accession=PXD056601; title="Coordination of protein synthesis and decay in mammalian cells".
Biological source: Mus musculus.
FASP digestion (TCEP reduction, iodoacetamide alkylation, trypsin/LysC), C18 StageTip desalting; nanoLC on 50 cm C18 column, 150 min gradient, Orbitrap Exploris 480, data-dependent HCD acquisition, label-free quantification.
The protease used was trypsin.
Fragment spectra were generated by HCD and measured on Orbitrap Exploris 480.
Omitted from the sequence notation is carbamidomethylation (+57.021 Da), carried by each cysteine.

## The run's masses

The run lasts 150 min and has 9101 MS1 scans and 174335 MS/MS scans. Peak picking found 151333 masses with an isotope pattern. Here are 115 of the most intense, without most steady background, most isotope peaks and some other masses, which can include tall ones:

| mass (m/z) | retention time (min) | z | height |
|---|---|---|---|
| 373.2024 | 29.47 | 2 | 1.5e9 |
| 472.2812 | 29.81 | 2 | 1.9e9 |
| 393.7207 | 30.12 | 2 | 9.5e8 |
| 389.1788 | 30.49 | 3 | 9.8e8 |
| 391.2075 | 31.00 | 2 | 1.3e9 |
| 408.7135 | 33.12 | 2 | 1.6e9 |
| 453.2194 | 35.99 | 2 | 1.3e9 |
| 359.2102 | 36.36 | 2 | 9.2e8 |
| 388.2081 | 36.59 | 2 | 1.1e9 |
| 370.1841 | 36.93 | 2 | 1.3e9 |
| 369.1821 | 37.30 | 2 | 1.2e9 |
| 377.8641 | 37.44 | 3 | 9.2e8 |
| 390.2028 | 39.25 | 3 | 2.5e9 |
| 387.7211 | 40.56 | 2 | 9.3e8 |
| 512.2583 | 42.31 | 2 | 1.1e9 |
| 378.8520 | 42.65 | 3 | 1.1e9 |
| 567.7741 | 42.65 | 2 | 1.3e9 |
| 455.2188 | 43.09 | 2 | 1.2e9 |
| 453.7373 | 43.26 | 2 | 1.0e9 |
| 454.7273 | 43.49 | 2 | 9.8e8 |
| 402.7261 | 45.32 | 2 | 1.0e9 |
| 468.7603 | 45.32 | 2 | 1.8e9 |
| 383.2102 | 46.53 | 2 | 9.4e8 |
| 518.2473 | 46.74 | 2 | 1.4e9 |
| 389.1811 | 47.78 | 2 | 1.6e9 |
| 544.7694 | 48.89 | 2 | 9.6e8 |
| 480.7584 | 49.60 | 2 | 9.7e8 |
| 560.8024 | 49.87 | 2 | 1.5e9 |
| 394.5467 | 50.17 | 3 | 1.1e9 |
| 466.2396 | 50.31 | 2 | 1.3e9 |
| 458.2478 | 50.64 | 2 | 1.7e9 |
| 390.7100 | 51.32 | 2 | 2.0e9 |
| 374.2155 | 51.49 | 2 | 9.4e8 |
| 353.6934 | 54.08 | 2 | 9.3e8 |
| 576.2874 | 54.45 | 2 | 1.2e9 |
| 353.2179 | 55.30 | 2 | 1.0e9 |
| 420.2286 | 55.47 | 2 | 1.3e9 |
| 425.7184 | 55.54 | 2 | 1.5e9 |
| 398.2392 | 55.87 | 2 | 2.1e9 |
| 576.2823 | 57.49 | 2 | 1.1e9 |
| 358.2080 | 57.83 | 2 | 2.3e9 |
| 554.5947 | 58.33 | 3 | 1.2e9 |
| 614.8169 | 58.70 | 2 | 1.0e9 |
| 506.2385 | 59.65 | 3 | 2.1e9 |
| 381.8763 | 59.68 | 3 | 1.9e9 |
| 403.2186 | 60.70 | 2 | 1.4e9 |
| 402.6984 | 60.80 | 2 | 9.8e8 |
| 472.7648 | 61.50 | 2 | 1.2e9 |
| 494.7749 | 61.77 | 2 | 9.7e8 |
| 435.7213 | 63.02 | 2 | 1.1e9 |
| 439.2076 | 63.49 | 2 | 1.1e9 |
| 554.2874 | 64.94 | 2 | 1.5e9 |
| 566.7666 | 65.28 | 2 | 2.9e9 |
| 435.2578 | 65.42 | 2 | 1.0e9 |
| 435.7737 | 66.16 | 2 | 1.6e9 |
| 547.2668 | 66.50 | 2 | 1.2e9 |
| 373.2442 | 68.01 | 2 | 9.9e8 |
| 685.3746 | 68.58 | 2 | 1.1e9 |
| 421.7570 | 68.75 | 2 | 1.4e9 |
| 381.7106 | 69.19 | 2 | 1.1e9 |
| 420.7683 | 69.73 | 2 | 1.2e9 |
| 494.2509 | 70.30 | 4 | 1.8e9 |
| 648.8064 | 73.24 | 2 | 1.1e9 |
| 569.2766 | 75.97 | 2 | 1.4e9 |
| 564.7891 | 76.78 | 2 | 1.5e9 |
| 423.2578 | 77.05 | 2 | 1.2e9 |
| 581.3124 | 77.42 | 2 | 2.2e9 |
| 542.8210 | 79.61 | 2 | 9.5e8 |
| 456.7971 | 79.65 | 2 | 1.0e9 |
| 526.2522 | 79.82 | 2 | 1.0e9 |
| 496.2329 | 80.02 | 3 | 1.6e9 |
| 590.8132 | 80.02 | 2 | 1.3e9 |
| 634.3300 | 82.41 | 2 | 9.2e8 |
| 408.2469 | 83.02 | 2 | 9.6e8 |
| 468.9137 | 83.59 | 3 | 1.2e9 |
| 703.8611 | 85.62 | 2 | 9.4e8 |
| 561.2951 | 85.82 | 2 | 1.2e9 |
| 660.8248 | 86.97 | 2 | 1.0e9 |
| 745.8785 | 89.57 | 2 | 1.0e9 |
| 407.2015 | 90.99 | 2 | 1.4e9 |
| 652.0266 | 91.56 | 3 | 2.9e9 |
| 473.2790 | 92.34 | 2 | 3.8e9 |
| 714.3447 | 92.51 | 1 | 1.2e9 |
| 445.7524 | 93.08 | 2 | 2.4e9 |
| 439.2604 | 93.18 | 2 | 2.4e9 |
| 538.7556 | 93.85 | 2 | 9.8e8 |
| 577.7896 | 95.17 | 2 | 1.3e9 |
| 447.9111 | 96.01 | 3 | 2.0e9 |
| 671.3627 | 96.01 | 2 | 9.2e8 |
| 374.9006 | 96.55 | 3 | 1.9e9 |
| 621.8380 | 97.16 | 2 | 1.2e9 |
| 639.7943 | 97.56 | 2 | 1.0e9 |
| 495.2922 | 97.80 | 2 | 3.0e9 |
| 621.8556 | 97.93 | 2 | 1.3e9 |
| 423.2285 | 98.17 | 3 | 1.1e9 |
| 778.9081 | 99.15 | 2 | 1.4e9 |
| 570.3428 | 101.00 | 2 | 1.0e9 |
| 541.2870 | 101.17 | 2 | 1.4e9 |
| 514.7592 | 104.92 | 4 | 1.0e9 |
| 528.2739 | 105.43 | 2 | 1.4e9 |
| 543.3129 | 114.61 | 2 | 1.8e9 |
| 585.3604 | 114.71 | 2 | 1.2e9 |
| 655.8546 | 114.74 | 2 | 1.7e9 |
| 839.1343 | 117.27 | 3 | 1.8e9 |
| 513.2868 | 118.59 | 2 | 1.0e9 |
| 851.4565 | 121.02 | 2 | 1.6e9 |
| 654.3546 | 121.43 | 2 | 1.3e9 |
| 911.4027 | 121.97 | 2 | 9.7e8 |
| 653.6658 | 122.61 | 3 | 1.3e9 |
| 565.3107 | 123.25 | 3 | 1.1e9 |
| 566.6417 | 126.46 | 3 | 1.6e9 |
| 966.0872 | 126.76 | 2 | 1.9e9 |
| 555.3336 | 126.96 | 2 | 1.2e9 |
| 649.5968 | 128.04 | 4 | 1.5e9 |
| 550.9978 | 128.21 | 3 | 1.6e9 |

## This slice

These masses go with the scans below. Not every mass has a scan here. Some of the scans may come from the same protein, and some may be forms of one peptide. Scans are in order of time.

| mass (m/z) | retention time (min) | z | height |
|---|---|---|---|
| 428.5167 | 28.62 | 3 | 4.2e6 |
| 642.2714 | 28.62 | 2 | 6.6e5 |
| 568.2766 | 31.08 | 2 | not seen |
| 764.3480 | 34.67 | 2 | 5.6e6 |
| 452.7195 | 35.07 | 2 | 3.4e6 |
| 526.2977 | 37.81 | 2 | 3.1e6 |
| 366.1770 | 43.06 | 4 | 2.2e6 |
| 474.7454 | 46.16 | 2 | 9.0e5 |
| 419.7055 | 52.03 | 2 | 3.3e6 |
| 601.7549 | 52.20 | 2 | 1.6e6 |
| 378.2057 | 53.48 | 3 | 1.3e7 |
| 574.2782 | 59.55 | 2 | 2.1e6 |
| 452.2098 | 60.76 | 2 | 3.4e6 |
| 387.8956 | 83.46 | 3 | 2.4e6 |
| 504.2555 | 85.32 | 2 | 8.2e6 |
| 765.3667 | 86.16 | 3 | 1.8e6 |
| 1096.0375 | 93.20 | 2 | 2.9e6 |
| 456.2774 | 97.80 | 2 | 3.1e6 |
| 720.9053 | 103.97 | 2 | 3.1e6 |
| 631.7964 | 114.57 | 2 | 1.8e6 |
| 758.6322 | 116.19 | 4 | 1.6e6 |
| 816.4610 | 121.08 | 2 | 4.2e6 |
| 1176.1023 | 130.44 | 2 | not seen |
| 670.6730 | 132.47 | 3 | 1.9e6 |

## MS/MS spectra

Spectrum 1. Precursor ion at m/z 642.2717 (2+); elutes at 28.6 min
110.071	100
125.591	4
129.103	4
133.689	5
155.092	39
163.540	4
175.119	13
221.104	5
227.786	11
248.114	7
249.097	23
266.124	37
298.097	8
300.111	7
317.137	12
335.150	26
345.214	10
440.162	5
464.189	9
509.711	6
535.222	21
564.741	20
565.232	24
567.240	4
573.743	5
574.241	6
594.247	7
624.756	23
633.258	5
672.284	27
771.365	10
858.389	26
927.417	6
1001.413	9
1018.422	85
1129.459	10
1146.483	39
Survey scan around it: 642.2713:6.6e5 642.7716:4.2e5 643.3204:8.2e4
Ion assignments: [(175.119, "y1"), (335.150, "y2"), (464.189, "y3"), (535.222, "y4"), (672.284, "y5"), (771.365, "y6"), (858.389, "y7"), (1018.422, "y8"), (509.711, "y8++"), (1146.483, "y9"), (573.743, "y9++"), (266.124, "b2"), (317.137, "y2-H2O"), (1001.413, "y8-NH3"), (1129.459, "y9-NH3"), (564.741, "y9-H2O++"), (565.232, "y9-NH3++"), (248.114, "b2-H2O"), (249.097, "b2-NH3"), (594.247, "b5-H2O"), (633.258, "precursor-H2O++"), (110.071, "imm(H)"), (574.241, "y9++ 13C")]
Likeliest peptide: HQCSVHAECR
Match probability: 99%
Source protein: Nidogen-1 (Nid1, P10493)

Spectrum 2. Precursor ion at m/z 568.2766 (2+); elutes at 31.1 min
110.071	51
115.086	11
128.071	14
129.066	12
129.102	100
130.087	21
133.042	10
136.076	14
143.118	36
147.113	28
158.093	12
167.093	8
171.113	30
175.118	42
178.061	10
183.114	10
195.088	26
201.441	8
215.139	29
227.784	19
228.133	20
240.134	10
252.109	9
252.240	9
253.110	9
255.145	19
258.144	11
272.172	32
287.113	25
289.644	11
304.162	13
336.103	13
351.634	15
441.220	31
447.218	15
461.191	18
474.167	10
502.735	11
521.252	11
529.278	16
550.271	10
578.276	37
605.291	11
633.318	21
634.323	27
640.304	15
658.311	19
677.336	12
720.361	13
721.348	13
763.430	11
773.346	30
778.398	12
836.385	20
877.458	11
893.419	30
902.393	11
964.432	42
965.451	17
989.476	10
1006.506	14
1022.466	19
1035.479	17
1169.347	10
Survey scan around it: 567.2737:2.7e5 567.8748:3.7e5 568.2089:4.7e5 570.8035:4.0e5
Ion assignments: [(175.118, "y1"), (304.162, "y2"), (441.220, "y3"), (578.276, "y4"), (289.644, "y4++"), (677.336, "y5"), (778.398, "y6"), (893.419, "y7"), (447.218, "y7++"), (1022.466, "y8"), (158.093, "y1-NH3"), (502.735, "y8-H2O++"), (215.139, "a2"), (110.071, "imm(H)")]
Likeliest peptide: LEDTVHHER
Match probability: 99%
Source protein: Rho GTPase-activating protein 22 (Arhgap22, Q8BL80)

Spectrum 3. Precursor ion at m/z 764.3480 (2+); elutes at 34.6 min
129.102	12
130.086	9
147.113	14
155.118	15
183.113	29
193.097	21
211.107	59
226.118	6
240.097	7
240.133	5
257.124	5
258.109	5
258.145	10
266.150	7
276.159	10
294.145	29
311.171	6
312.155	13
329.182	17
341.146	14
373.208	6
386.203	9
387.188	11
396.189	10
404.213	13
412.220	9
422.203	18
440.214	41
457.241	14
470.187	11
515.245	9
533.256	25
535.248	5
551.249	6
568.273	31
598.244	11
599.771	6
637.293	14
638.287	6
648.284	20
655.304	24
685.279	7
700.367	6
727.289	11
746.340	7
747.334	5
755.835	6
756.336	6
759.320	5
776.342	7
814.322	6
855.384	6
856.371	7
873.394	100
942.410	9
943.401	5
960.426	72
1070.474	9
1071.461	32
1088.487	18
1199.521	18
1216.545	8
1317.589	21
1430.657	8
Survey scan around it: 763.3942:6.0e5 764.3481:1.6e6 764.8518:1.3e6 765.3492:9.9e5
Ion assignments: no assignments
Likeliest peptide: unassigned

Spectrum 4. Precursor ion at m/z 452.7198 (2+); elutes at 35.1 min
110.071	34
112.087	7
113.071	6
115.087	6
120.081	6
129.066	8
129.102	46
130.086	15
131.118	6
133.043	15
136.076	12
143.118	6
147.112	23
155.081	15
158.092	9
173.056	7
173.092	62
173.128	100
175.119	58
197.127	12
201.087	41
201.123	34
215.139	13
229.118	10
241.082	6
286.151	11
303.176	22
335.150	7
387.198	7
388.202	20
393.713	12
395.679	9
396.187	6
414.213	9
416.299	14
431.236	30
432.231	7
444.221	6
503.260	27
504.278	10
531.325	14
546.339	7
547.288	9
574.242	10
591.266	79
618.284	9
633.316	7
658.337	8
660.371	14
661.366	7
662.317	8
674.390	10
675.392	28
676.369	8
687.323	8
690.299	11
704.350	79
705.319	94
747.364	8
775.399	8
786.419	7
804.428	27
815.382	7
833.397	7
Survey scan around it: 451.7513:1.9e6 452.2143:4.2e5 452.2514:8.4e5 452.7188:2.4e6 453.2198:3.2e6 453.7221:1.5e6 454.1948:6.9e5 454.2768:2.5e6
Ion assignments: [(175.119, "y1"), (303.176, "y2"), (431.236, "y3"), (591.266, "y4"), (704.350, "y5"), (833.397, "y6"), (201.087, "b2"), (158.092, "y1-NH3"), (286.151, "y2-NH3"), (414.213, "y3-NH3"), (574.242, "y4-NH3"), (687.323, "y5-NH3"), (815.382, "y6-H2O"), (173.092, "a2"), (112.087, "imm(R-NH3)"), (133.043, "imm(C(cam))")]
Likeliest peptide: AELCQQR
Match probability: 99%
Source protein: Rho GTPase-activating protein 22 (Arhgap22, Q8BL80)

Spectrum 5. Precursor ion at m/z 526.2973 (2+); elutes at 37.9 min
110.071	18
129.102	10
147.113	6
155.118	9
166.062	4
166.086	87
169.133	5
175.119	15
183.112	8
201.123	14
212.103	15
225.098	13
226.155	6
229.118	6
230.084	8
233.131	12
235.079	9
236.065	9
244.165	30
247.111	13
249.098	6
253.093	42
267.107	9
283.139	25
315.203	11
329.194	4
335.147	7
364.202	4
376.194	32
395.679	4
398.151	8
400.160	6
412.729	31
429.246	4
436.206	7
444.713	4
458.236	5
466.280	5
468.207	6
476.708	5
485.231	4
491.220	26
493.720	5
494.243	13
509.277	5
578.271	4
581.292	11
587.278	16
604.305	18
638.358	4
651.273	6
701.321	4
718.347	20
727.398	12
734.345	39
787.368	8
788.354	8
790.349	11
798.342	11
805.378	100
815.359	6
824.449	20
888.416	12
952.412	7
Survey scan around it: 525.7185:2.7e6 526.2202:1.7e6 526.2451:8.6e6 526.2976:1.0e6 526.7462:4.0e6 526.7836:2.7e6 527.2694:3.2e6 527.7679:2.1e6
Ion assignments: no assignments
Likeliest peptide: not identified
Part of the spectrum fits: VM(+15.99)SNLDSNR (2+), giving y1 175.119, b2 247.111, y3 376.194, y4 491.220, y5 604.305, y6 718.347, y7 805.378, y8 952.412

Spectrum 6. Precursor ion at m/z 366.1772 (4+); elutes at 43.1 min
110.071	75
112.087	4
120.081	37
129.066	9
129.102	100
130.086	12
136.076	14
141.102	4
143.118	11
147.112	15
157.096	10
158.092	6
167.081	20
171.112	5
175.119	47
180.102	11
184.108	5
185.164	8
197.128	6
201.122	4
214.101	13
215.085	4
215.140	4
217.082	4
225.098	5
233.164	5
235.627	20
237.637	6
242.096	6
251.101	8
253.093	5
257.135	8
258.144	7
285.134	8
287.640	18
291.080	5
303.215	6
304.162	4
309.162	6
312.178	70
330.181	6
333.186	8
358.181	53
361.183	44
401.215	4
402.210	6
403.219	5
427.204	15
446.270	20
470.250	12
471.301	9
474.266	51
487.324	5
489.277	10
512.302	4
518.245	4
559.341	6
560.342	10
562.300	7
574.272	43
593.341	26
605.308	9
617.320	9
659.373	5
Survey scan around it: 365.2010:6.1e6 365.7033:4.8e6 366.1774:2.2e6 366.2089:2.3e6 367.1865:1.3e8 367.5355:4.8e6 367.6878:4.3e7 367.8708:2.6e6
Ion assignments: [(175.119, "y1"), (303.215, "y2"), (659.373, "y5"), (158.092, "y1-NH3"), (403.219, "y6-NH3++"), (110.071, "imm(H)"), (112.087, "imm(R-NH3)"), (136.076, "imm(Y)")]
Likeliest peptide: QCVDHYNEIKR
Match probability: 90%
Source protein: NADH dehydrogenase [ubiquinone] 1 alpha subcomplex subunit 10, mitochondrial (Ndufa10, Q99LC3)

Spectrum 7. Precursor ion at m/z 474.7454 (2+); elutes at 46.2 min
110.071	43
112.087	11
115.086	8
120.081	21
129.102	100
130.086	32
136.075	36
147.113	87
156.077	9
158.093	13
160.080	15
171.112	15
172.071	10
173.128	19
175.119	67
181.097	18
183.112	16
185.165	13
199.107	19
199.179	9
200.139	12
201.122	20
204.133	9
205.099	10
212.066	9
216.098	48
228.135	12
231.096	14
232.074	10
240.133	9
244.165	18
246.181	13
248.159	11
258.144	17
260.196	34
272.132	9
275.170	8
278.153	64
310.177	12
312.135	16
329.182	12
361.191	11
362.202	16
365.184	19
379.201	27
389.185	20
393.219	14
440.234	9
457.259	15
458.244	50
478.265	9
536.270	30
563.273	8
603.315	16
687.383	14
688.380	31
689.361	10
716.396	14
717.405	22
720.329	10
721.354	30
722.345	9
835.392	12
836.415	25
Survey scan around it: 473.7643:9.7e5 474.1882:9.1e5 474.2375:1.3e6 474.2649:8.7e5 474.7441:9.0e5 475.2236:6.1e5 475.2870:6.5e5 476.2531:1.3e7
Ion assignments: no assignments
Likeliest peptide: none found

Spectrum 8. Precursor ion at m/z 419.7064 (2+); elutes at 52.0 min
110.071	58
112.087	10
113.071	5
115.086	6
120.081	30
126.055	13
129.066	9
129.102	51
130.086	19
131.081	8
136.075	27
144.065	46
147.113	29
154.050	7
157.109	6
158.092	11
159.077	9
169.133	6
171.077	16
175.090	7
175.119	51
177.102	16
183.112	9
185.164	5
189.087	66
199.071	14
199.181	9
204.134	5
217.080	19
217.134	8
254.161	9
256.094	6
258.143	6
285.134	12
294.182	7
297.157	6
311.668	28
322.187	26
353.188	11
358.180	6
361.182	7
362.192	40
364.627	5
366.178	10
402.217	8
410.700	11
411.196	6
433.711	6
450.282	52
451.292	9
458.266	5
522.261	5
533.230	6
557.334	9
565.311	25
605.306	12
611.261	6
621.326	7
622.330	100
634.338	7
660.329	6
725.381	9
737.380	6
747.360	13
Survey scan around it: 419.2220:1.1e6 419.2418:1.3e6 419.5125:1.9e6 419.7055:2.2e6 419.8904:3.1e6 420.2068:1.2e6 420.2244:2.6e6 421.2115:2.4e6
Ion assignments: no assignments
Likeliest peptide: unidentified

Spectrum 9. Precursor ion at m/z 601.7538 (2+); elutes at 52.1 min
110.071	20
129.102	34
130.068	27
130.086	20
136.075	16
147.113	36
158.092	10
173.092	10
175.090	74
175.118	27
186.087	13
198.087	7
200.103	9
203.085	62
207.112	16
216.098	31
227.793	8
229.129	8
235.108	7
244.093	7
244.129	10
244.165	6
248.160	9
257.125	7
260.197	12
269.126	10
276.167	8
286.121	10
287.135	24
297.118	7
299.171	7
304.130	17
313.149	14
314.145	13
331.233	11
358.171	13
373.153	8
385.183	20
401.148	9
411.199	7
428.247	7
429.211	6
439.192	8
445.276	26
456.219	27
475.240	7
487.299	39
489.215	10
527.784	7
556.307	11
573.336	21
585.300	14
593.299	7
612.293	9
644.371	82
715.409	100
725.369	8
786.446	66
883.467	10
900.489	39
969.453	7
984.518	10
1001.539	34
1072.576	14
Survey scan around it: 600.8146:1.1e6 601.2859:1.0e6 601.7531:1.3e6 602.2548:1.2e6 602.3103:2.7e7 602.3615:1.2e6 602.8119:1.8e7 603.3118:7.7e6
Ion assignments: no assignments
Likeliest peptide: unassigned
Part of the spectrum fits: MATNAAAQNAIK (2+), giving y1 147.113, b2 203.085, y2 260.197, b3 304.130, y3 331.233, y4 445.276, b5 489.215, y5 573.336, y6 644.371, y7 715.409, y8 786.446, y9 900.489, y10 1001.539, y11 1072.576

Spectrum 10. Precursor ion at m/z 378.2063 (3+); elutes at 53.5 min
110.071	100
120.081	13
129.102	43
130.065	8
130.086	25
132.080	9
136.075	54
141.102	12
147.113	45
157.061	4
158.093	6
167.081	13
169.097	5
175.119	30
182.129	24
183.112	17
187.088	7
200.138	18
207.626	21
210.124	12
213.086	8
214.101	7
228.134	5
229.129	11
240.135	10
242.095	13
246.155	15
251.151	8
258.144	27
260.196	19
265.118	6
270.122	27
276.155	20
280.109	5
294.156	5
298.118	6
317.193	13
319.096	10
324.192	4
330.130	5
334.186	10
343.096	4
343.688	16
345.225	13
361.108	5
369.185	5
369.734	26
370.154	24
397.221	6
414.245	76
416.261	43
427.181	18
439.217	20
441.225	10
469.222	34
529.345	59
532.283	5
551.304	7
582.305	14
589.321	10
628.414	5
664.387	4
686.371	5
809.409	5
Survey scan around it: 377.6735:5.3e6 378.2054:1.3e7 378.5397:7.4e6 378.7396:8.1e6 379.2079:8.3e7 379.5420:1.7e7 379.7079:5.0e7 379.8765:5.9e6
Ion assignments: [(175.119, "y1"), (469.222, "y3"), (582.305, "y4"), (129.102, "b2++"), (551.304, "b4"), (276.155, "b4++"), (664.387, "b5"), (158.093, "y1-NH3"), (397.221, "b6-H2O++"), (120.081, "imm(F)")]
Likeliest peptide: KKM(+15.99)FIFM(+15.99)R
Match probability: 95%
Source protein: Vomeronasal 2, receptor 48 (Vmn2r48, E9Q5D8)
Apparently also in the isolation window: QVIAVAR (2+), giving b2 228.134, y2 246.155, y3 345.225, y4 416.261, y5 529.345, y6 628.414

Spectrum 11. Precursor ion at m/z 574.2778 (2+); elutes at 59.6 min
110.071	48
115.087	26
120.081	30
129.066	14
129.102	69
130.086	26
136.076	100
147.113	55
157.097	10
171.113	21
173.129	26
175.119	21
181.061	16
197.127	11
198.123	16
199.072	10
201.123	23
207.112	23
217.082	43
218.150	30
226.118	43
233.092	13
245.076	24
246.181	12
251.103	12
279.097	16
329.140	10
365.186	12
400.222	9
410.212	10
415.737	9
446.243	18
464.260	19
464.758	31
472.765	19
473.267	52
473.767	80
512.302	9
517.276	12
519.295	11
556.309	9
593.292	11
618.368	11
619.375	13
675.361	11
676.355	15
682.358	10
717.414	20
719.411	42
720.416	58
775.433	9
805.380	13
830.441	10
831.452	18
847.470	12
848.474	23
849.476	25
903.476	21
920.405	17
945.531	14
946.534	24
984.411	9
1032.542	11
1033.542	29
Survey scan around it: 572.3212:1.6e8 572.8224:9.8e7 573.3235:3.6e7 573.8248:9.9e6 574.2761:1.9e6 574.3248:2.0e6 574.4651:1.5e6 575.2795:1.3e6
Ion assignments: [(147.113, "y1"), (218.150, "y2"), (717.414, "y7"), (903.476, "y9"), (245.076, "b2"), (129.102, "y1-H2O"), (130.086, "y1-NH3"), (201.123, "y2-NH3"), (217.082, "a2")]
Likeliest peptide: DEGEGTVELAK
Match probability: 90%
Source protein: Rho GTPase-activating protein 22 (Arhgap22, Q8BL80)

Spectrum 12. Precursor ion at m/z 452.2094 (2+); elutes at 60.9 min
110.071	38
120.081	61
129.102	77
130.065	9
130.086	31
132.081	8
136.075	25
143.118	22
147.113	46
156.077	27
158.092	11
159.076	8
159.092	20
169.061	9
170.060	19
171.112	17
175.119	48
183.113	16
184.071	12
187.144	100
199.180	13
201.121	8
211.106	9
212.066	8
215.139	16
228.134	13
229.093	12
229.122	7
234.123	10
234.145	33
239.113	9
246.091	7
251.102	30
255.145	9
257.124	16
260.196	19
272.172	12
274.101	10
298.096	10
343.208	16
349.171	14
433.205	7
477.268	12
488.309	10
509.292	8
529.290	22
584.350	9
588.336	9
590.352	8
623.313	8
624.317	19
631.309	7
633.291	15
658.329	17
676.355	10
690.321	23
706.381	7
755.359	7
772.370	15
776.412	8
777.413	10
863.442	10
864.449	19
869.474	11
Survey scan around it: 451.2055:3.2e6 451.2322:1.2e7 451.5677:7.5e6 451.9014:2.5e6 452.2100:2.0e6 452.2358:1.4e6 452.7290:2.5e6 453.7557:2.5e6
Ion assignments: [(175.119, "y1"), (272.172, "y2"), (343.208, "y3"), (529.290, "y4"), (658.329, "y5"), (772.370, "y6"), (246.091, "b2"), (158.092, "y1-NH3"), (255.145, "y2-NH3"), (159.092, "imm(W)")]
Likeliest peptide: MNEWAPR
Match probability: 99%
Source protein: PRKR-interacting protein 1 (Prkrip1, Q9CWV6)
Apparently also in the isolation window: INNFSADIKDSK (3+), giving y1 147.113, b2 228.134, y2 234.145, y3 349.171, y4 477.268, y5 590.352, y7 776.412, y8 863.442

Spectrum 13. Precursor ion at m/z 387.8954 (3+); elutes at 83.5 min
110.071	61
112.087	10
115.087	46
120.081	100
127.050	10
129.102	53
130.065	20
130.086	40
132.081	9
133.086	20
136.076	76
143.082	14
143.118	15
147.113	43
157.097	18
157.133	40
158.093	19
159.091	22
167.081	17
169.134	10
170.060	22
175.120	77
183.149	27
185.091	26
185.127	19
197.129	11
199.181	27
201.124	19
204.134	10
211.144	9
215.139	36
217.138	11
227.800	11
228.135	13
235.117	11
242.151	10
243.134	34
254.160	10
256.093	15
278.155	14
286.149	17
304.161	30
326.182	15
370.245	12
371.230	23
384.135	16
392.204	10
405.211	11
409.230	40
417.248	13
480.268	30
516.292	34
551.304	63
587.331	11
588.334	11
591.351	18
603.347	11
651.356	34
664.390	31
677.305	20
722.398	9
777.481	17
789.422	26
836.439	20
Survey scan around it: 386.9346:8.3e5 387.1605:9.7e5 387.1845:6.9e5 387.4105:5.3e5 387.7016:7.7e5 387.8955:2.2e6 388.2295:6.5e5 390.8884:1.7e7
Ion assignments: [(175.120, "y1"), (409.230, "y3"), (480.268, "y4"), (551.304, "y5"), (664.390, "y6"), (777.481, "y7"), (143.082, "b2"), (158.093, "y1-NH3"), (392.204, "y3-NH3"), (115.087, "a2"), (110.071, "imm(H)"), (112.087, "imm(R-NH3)")]
Likeliest peptide: AALELLAAPHR
Match probability: 99%
Source protein: F-box/LRR-repeat protein 8 (Fbxl8, Q8CIG9)

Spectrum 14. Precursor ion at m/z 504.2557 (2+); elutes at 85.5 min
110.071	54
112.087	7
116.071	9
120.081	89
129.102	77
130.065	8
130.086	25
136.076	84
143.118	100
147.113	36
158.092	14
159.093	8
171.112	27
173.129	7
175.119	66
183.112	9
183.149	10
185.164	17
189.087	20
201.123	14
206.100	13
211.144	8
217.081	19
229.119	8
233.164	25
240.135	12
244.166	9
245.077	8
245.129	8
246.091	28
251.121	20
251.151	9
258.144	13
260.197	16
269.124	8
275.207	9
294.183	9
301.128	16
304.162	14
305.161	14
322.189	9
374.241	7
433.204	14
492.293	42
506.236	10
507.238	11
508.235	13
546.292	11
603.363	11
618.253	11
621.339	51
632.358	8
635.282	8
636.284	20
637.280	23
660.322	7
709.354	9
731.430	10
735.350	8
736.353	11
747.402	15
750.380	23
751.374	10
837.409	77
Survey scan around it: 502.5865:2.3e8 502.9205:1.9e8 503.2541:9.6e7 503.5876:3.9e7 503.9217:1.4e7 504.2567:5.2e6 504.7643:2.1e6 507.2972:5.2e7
Ion assignments: [(175.119, "y1"), (322.189, "y2"), (492.293, "y4"), (621.339, "y5"), (750.380, "y6"), (837.409, "y7"), (171.112, "b2"), (258.144, "b3"), (158.092, "y1-NH3"), (305.161, "y2-NH3"), (240.135, "b3-H2O"), (143.118, "a2"), (112.087, "imm(R-NH3)"), (120.081, "imm(F)")]
Likeliest peptide: GLSEEGLFR
Match probability: 90%
Source protein: Rho GTPase-activating protein 22 (Arhgap22, Q8BL80)

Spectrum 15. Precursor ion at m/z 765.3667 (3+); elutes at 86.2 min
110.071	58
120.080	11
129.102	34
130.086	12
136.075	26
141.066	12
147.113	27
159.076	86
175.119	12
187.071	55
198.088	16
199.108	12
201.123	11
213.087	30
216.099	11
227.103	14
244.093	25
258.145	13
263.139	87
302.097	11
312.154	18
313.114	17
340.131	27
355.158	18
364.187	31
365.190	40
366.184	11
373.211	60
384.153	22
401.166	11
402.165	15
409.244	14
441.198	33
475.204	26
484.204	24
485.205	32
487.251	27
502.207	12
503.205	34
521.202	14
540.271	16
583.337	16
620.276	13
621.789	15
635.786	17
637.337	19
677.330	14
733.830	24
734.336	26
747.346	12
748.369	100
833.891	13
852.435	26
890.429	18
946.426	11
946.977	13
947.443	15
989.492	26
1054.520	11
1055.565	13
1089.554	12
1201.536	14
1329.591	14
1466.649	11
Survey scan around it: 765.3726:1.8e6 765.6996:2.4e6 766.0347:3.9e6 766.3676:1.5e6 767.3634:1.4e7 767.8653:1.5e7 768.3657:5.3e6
Ion assignments: [(147.113, "y1"), (373.211, "y3"), (487.251, "y4"), (1201.536, "y10"), (1329.591, "y11"), (1466.649, "y12"), (733.830, "y12++"), (833.891, "y14++"), (890.429, "y15++"), (946.977, "y16++"), (1054.520, "y19++"), (187.071, "b2"), (244.093, "b3"), (402.165, "b5"), (129.102, "y1-H2O"), (130.086, "y1-NH3"), (258.145, "y2-H2O"), (313.114, "b4-H2O"), (384.153, "b5-H2O"), (159.076, "a2"), (216.099, "a3"), (110.071, "imm(H)"), (734.336, "y12++ 13C")]
Likeliest peptide: DAGSALLSLHQEDQENVNPEK
Match probability: 99%
Source protein: Cyclin-A2 (Ccna2, P51943)

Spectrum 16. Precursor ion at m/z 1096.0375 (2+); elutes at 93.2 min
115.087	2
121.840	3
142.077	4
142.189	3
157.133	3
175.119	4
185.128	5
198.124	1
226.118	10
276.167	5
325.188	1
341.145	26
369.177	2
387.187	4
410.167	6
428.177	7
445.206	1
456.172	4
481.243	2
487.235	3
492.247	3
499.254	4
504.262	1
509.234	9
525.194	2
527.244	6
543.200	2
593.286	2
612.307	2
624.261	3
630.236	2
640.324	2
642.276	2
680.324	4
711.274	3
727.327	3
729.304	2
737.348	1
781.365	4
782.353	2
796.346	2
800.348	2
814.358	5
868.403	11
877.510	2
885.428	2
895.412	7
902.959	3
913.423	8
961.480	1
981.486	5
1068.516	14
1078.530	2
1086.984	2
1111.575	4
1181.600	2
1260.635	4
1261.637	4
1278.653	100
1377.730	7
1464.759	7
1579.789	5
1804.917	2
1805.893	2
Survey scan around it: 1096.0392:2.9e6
Ion assignments: [(175.119, "y1"), (276.167, "y2"), (492.247, "y4"), (593.286, "y5"), (680.324, "y6"), (781.365, "y7"), (868.403, "y8"), (981.486, "y9"), (1068.516, "y10"), (1181.600, "y11"), (1278.653, "y12"), (1377.730, "y13"), (1464.759, "y14"), (1579.789, "y15"), (1804.917, "y17"), (902.959, "y17++"), (185.128, "b2"), (387.187, "b4"), (612.307, "b6"), (727.327, "b7"), (814.358, "b8"), (913.423, "b9"), (1260.635, "y12-H2O"), (1261.637, "y12-NH3"), (369.177, "b4-H2O"), (796.346, "b8-H2O"), (895.412, "b9-H2O"), (157.133, "a2"), (885.428, "a9"), (198.124, "internal-PQ-CO"), (226.118, "internal-PQ"), (341.145, "internal-DPQ"), (428.177, "internal-SDPQ"), (456.172, "internal-DPQD"), (527.244, "internal-PQDSV")]
Likeliest peptide: LASDPQDSVPISLSTSTSETR
Match probability: 99%
Source protein: Mitotic-spindle organizing protein 2 (Mzt2, Q9CQ25)

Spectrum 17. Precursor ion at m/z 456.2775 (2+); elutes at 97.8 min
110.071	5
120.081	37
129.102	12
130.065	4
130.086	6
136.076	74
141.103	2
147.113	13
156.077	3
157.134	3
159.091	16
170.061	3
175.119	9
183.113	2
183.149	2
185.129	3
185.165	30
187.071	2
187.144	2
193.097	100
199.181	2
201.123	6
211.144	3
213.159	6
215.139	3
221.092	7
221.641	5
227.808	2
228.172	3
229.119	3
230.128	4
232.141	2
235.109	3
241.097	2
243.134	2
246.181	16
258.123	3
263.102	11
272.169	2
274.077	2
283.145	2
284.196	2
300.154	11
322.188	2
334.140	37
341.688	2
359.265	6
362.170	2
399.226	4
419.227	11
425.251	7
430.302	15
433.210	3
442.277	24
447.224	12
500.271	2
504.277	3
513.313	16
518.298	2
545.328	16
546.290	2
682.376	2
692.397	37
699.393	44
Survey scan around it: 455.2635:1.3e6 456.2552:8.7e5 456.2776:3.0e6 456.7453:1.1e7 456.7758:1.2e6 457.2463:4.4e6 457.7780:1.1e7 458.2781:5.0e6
Ion assignments: [(175.119, "y1"), (232.141, "y2"), (442.277, "y4"), (221.641, "y4++"), (513.313, "y5"), (699.393, "y6"), (213.159, "b2"), (425.251, "y4-NH3"), (341.688, "y6-NH3++"), (185.165, "a2"), (159.091, "imm(W)")]
Likeliest peptide: VIWAPLGR
Match probability: 99%
Source protein: Rho GTPase-activating protein 22 (Arhgap22, Q8BL80)

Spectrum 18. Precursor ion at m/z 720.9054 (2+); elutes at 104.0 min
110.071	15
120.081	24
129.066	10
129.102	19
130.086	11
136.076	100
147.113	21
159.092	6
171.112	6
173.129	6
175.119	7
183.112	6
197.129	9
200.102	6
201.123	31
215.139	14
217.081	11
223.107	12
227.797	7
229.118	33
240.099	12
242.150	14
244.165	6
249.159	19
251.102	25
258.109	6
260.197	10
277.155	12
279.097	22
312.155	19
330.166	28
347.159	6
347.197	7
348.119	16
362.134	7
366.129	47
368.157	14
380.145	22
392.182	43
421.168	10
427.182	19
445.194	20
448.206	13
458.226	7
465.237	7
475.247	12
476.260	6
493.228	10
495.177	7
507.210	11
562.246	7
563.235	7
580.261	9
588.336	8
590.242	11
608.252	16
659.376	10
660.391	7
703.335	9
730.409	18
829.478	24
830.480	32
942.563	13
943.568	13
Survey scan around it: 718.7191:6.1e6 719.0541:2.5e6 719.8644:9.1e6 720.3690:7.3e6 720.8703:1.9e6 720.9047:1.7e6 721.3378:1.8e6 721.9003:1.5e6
Ion assignments: [(147.113, "y1"), (260.197, "y2"), (942.563, "y8"), (258.109, "b2"), (129.102, "y1-H2O"), (130.086, "y1-NH3"), (240.099, "b2-H2O"), (368.157, "b3-H2O"), (943.568, "y8 13C")]
Likeliest peptide: EQQLQQELLALK
Match probability: 90%
Source protein: Histone deacetylase 4 (Hdac4, Q6NZM9)
Apparently also in the isolation window: YSDMIVAAIQAEK (2+), giving b2 251.102, b3 366.129, y4 475.247, y5 588.336, y6 659.376, y7 730.409, y8 829.478

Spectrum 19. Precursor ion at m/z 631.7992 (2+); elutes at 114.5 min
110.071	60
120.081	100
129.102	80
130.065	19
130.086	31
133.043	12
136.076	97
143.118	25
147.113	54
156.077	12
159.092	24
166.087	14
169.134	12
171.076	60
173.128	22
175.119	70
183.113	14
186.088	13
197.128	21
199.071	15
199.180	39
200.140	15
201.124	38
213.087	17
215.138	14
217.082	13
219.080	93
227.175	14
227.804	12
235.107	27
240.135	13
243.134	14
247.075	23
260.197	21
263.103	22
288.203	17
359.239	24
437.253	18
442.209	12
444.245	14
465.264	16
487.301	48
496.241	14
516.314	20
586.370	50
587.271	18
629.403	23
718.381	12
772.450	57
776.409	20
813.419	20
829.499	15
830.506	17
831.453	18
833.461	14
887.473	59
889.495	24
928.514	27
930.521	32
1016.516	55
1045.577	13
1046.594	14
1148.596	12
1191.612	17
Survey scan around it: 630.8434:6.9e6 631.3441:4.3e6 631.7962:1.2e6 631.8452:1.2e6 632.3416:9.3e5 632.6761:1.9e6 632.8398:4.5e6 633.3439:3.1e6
Ion assignments: [(175.119, "y1"), (288.203, "y2"), (359.239, "y3"), (487.301, "y4"), (586.370, "y5"), (772.450, "y6"), (887.473, "y7"), (444.245, "y7++"), (1016.516, "y8"), (247.075, "b2"), (219.080, "a2"), (159.092, "imm(W)")]
Likeliest peptide: DMEDWVQAIR
Match probability: 90%
Source protein: Rho GTPase-activating protein 22 (Arhgap22, Q8BL80)

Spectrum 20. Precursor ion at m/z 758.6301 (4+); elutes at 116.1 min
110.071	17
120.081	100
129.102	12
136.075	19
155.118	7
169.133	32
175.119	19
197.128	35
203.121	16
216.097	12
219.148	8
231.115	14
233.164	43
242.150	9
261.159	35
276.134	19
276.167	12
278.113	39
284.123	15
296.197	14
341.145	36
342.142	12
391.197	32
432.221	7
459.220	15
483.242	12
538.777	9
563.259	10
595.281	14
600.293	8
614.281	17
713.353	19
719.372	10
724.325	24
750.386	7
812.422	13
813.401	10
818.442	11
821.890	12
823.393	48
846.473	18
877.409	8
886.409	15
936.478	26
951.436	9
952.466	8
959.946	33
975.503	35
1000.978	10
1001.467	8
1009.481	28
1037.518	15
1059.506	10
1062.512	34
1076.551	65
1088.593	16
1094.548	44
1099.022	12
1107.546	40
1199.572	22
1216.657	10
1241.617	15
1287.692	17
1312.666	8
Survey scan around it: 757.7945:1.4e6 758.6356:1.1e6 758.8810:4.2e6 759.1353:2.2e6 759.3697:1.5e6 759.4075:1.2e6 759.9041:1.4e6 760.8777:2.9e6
Ion assignments: [(175.119, "y1"), (483.242, "y4"), (614.281, "y5"), (713.353, "y6"), (812.422, "y7"), (1062.512, "y9"), (1199.572, "y10"), (600.293, "y10++"), (1312.666, "y11"), (821.890, "y14++"), (886.409, "y15++"), (959.946, "y16++"), (1009.481, "y17++"), (1107.546, "y19++"), (261.159, "b2"), (719.372, "b7"), (818.442, "b8"), (877.409, "y15-H2O++"), (951.436, "y16-NH3++"), (1000.978, "y17-NH3++"), (1099.022, "y19-NH3++"), (233.164, "a2"), (169.133, "internal-VP-CO"), (197.128, "internal-VP"), (203.121, "internal-VM-CO"), (216.097, "internal-SQ"), (231.115, "internal-VM"), (296.197, "internal-VPV"), (391.197, "internal-FVGS"), (110.071, "imm(H)"), (120.081, "imm(F)"), (136.075, "imm(Y)")]
Likeliest peptide: IFVGSSQVPVVFENTDLHSYVVMNHGR
Match probability: 99%
Source protein: Nidogen-1 (Nid1, P10493)
Apparently also in the isolation window: AGFFGTIVEYGAER (2+), giving b3 276.134, y4 432.221, y5 595.281, y6 724.325, y7 823.393, y8 936.478, y10 1094.548, y11 1241.617

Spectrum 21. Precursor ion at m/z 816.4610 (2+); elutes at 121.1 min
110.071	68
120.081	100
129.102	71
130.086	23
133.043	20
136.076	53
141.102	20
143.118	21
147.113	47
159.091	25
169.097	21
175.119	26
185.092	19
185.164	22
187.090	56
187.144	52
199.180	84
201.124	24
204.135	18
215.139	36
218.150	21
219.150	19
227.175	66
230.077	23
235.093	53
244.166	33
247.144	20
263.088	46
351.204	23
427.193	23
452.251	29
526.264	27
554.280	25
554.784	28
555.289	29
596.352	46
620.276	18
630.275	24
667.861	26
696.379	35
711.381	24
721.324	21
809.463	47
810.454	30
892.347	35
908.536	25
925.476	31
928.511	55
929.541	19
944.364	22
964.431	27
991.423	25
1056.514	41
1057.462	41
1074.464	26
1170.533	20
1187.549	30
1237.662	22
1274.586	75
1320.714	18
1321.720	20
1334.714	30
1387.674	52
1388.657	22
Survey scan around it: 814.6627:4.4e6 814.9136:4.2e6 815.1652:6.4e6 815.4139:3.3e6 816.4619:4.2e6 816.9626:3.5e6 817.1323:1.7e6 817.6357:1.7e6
Ion assignments: [(147.113, "y1"), (204.135, "y2"), (351.204, "y3"), (452.251, "y4"), (696.379, "y6"), (809.463, "y7"), (908.536, "y8"), (1237.662, "y11"), (1334.714, "y12"), (667.861, "y12++"), (227.175, "b2"), (129.102, "y1-H2O"), (130.086, "y1-NH3"), (199.180, "a2"), (427.193, "internal-PSNQ"), (526.264, "internal-PSNQV"), (120.081, "imm(F)")]
Likeliest peptide: IIAPSNQVIMLTFGK
Match probability: 99%
Source protein: Procollagen C-endopeptidase enhancer 1 (Pcolce, Q61398)

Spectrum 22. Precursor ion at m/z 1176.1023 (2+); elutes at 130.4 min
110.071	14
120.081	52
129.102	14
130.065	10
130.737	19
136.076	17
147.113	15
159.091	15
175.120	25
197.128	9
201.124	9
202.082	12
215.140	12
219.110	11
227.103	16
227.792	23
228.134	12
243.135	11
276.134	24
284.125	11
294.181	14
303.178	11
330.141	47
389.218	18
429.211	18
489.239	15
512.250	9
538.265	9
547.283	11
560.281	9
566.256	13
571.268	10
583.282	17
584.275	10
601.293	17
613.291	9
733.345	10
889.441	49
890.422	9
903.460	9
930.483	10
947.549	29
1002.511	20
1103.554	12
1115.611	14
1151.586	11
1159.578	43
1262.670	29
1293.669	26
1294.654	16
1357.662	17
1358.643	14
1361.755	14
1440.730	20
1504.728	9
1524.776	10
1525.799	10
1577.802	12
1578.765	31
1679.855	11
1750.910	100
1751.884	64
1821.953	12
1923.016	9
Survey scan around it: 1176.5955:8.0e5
Ion assignments: [(175.120, "y1"), (303.178, "y2"), (489.239, "y4"), (560.281, "y5"), (889.441, "y8"), (1002.511, "y9"), (1115.611, "y10"), (1262.670, "y11"), (1361.755, "y12"), (1524.776, "y13"), (1750.910, "y15"), (1821.953, "y16"), (1923.016, "y17"), (202.082, "b2"), (330.141, "b3"), (429.211, "b4"), (601.293, "b6"), (512.250, "b5-H2O"), (583.282, "b6-H2O"), (584.275, "b6-NH3"), (201.124, "internal-VT"), (215.140, "internal-EL-CO"), (227.103, "internal-PE"), (228.134, "internal-QV"), (243.135, "internal-EL"), (120.081, "imm(F)"), (136.076, "imm(Y)")]
Likeliest peptide: SNQVTAPEYVFLISELAGEQR
Match probability: 99%
Source protein: Protein strawberry notch homolog 1 (Sbno1, Q689Z5)

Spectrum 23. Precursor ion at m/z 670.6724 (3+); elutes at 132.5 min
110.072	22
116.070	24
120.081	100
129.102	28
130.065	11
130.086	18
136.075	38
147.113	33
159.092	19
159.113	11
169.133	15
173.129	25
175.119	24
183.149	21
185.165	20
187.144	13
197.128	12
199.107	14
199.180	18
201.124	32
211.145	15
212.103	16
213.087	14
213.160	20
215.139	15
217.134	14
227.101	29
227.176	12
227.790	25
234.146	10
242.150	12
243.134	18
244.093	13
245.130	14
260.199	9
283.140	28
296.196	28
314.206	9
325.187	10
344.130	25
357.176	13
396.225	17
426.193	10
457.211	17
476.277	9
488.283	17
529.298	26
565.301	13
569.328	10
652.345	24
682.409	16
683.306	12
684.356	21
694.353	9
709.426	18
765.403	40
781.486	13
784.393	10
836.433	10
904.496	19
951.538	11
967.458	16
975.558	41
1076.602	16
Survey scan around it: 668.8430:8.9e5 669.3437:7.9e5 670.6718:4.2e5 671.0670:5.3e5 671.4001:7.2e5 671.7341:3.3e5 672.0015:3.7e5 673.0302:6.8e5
Ion assignments: [(175.119, "y1"), (565.301, "y4"), (694.353, "y5"), (765.403, "y6"), (836.433, "y7"), (967.458, "y8"), (652.345, "y11-H2O++"), (784.393, "b7-H2O"), (120.081, "imm(F)"), (136.075, "imm(Y)")]
Likeliest peptide: EDLSPFIIQMAAEYVQR
Match probability: 90%
Source protein: Nidogen-1 (Nid1, P10493)

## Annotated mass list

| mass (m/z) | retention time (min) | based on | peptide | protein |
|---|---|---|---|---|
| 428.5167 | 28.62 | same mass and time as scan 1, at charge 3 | HQCSVHAECR | Nid1 |
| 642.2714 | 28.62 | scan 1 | HQCSVHAECR | Nid1 |
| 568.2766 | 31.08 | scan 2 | LEDTVHHER | Arhgap22 |
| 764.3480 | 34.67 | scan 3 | no label | - |
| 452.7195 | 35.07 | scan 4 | AELCQQR | Arhgap22 |
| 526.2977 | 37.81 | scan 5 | no label | - |
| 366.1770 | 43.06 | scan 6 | QCVDHYNEIKR | Ndufa10 |
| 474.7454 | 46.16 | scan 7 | no label | - |
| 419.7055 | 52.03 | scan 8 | no label | - |
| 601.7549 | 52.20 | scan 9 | no label | - |
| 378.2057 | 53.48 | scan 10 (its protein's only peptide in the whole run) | KKM(+15.99)FIFM(+15.99)R | Vmn2r48 (rests on one peptide) |
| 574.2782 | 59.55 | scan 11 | DEGEGTVELAK | Arhgap22 |
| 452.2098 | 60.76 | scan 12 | MNEWAPR | Prkrip1 |
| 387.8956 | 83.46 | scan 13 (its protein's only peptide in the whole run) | AALELLAAPHR | Fbxl8 (rests on one peptide) |
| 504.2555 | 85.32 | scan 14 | GLSEEGLFR | Arhgap22 |
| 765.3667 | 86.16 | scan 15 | DAGSALLSLHQEDQENVNPEK | Ccna2 |
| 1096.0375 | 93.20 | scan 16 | LASDPQDSVPISLSTSTSETR | Mzt2 |
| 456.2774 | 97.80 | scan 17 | VIWAPLGR | Arhgap22 |
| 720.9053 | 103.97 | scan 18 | EQQLQQELLALK | Hdac4 |
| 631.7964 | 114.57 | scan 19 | DMEDWVQAIR | Arhgap22 |
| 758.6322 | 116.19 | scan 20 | IFVGSSQVPVVFENTDLHSYVVMNHGR | Nid1 |
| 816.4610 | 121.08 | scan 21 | IIAPSNQVIMLTFGK | Pcolce |
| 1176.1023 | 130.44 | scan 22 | SNQVTAPEYVFLISELAGEQR | Sbno1 |
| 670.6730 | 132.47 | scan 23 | EDLSPFIIQMAAEYVQR | Nid1 |

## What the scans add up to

- Scans 1, 20 and 23: 3 peptides of Nidogen-1 (Nid1, P10493). These scans cover residues 124-140, 393-402 and 440-466 of its 1245 residues.
- Scans 2, 4, 11, 14, 17 and 19: 6 peptides of Rho GTPase-activating protein 22 (Arhgap22, Q8BL80). These scans cover residues 138-147, 149-156, 163-171, 193-201, 267-277 and 612-618 of its 702 residues.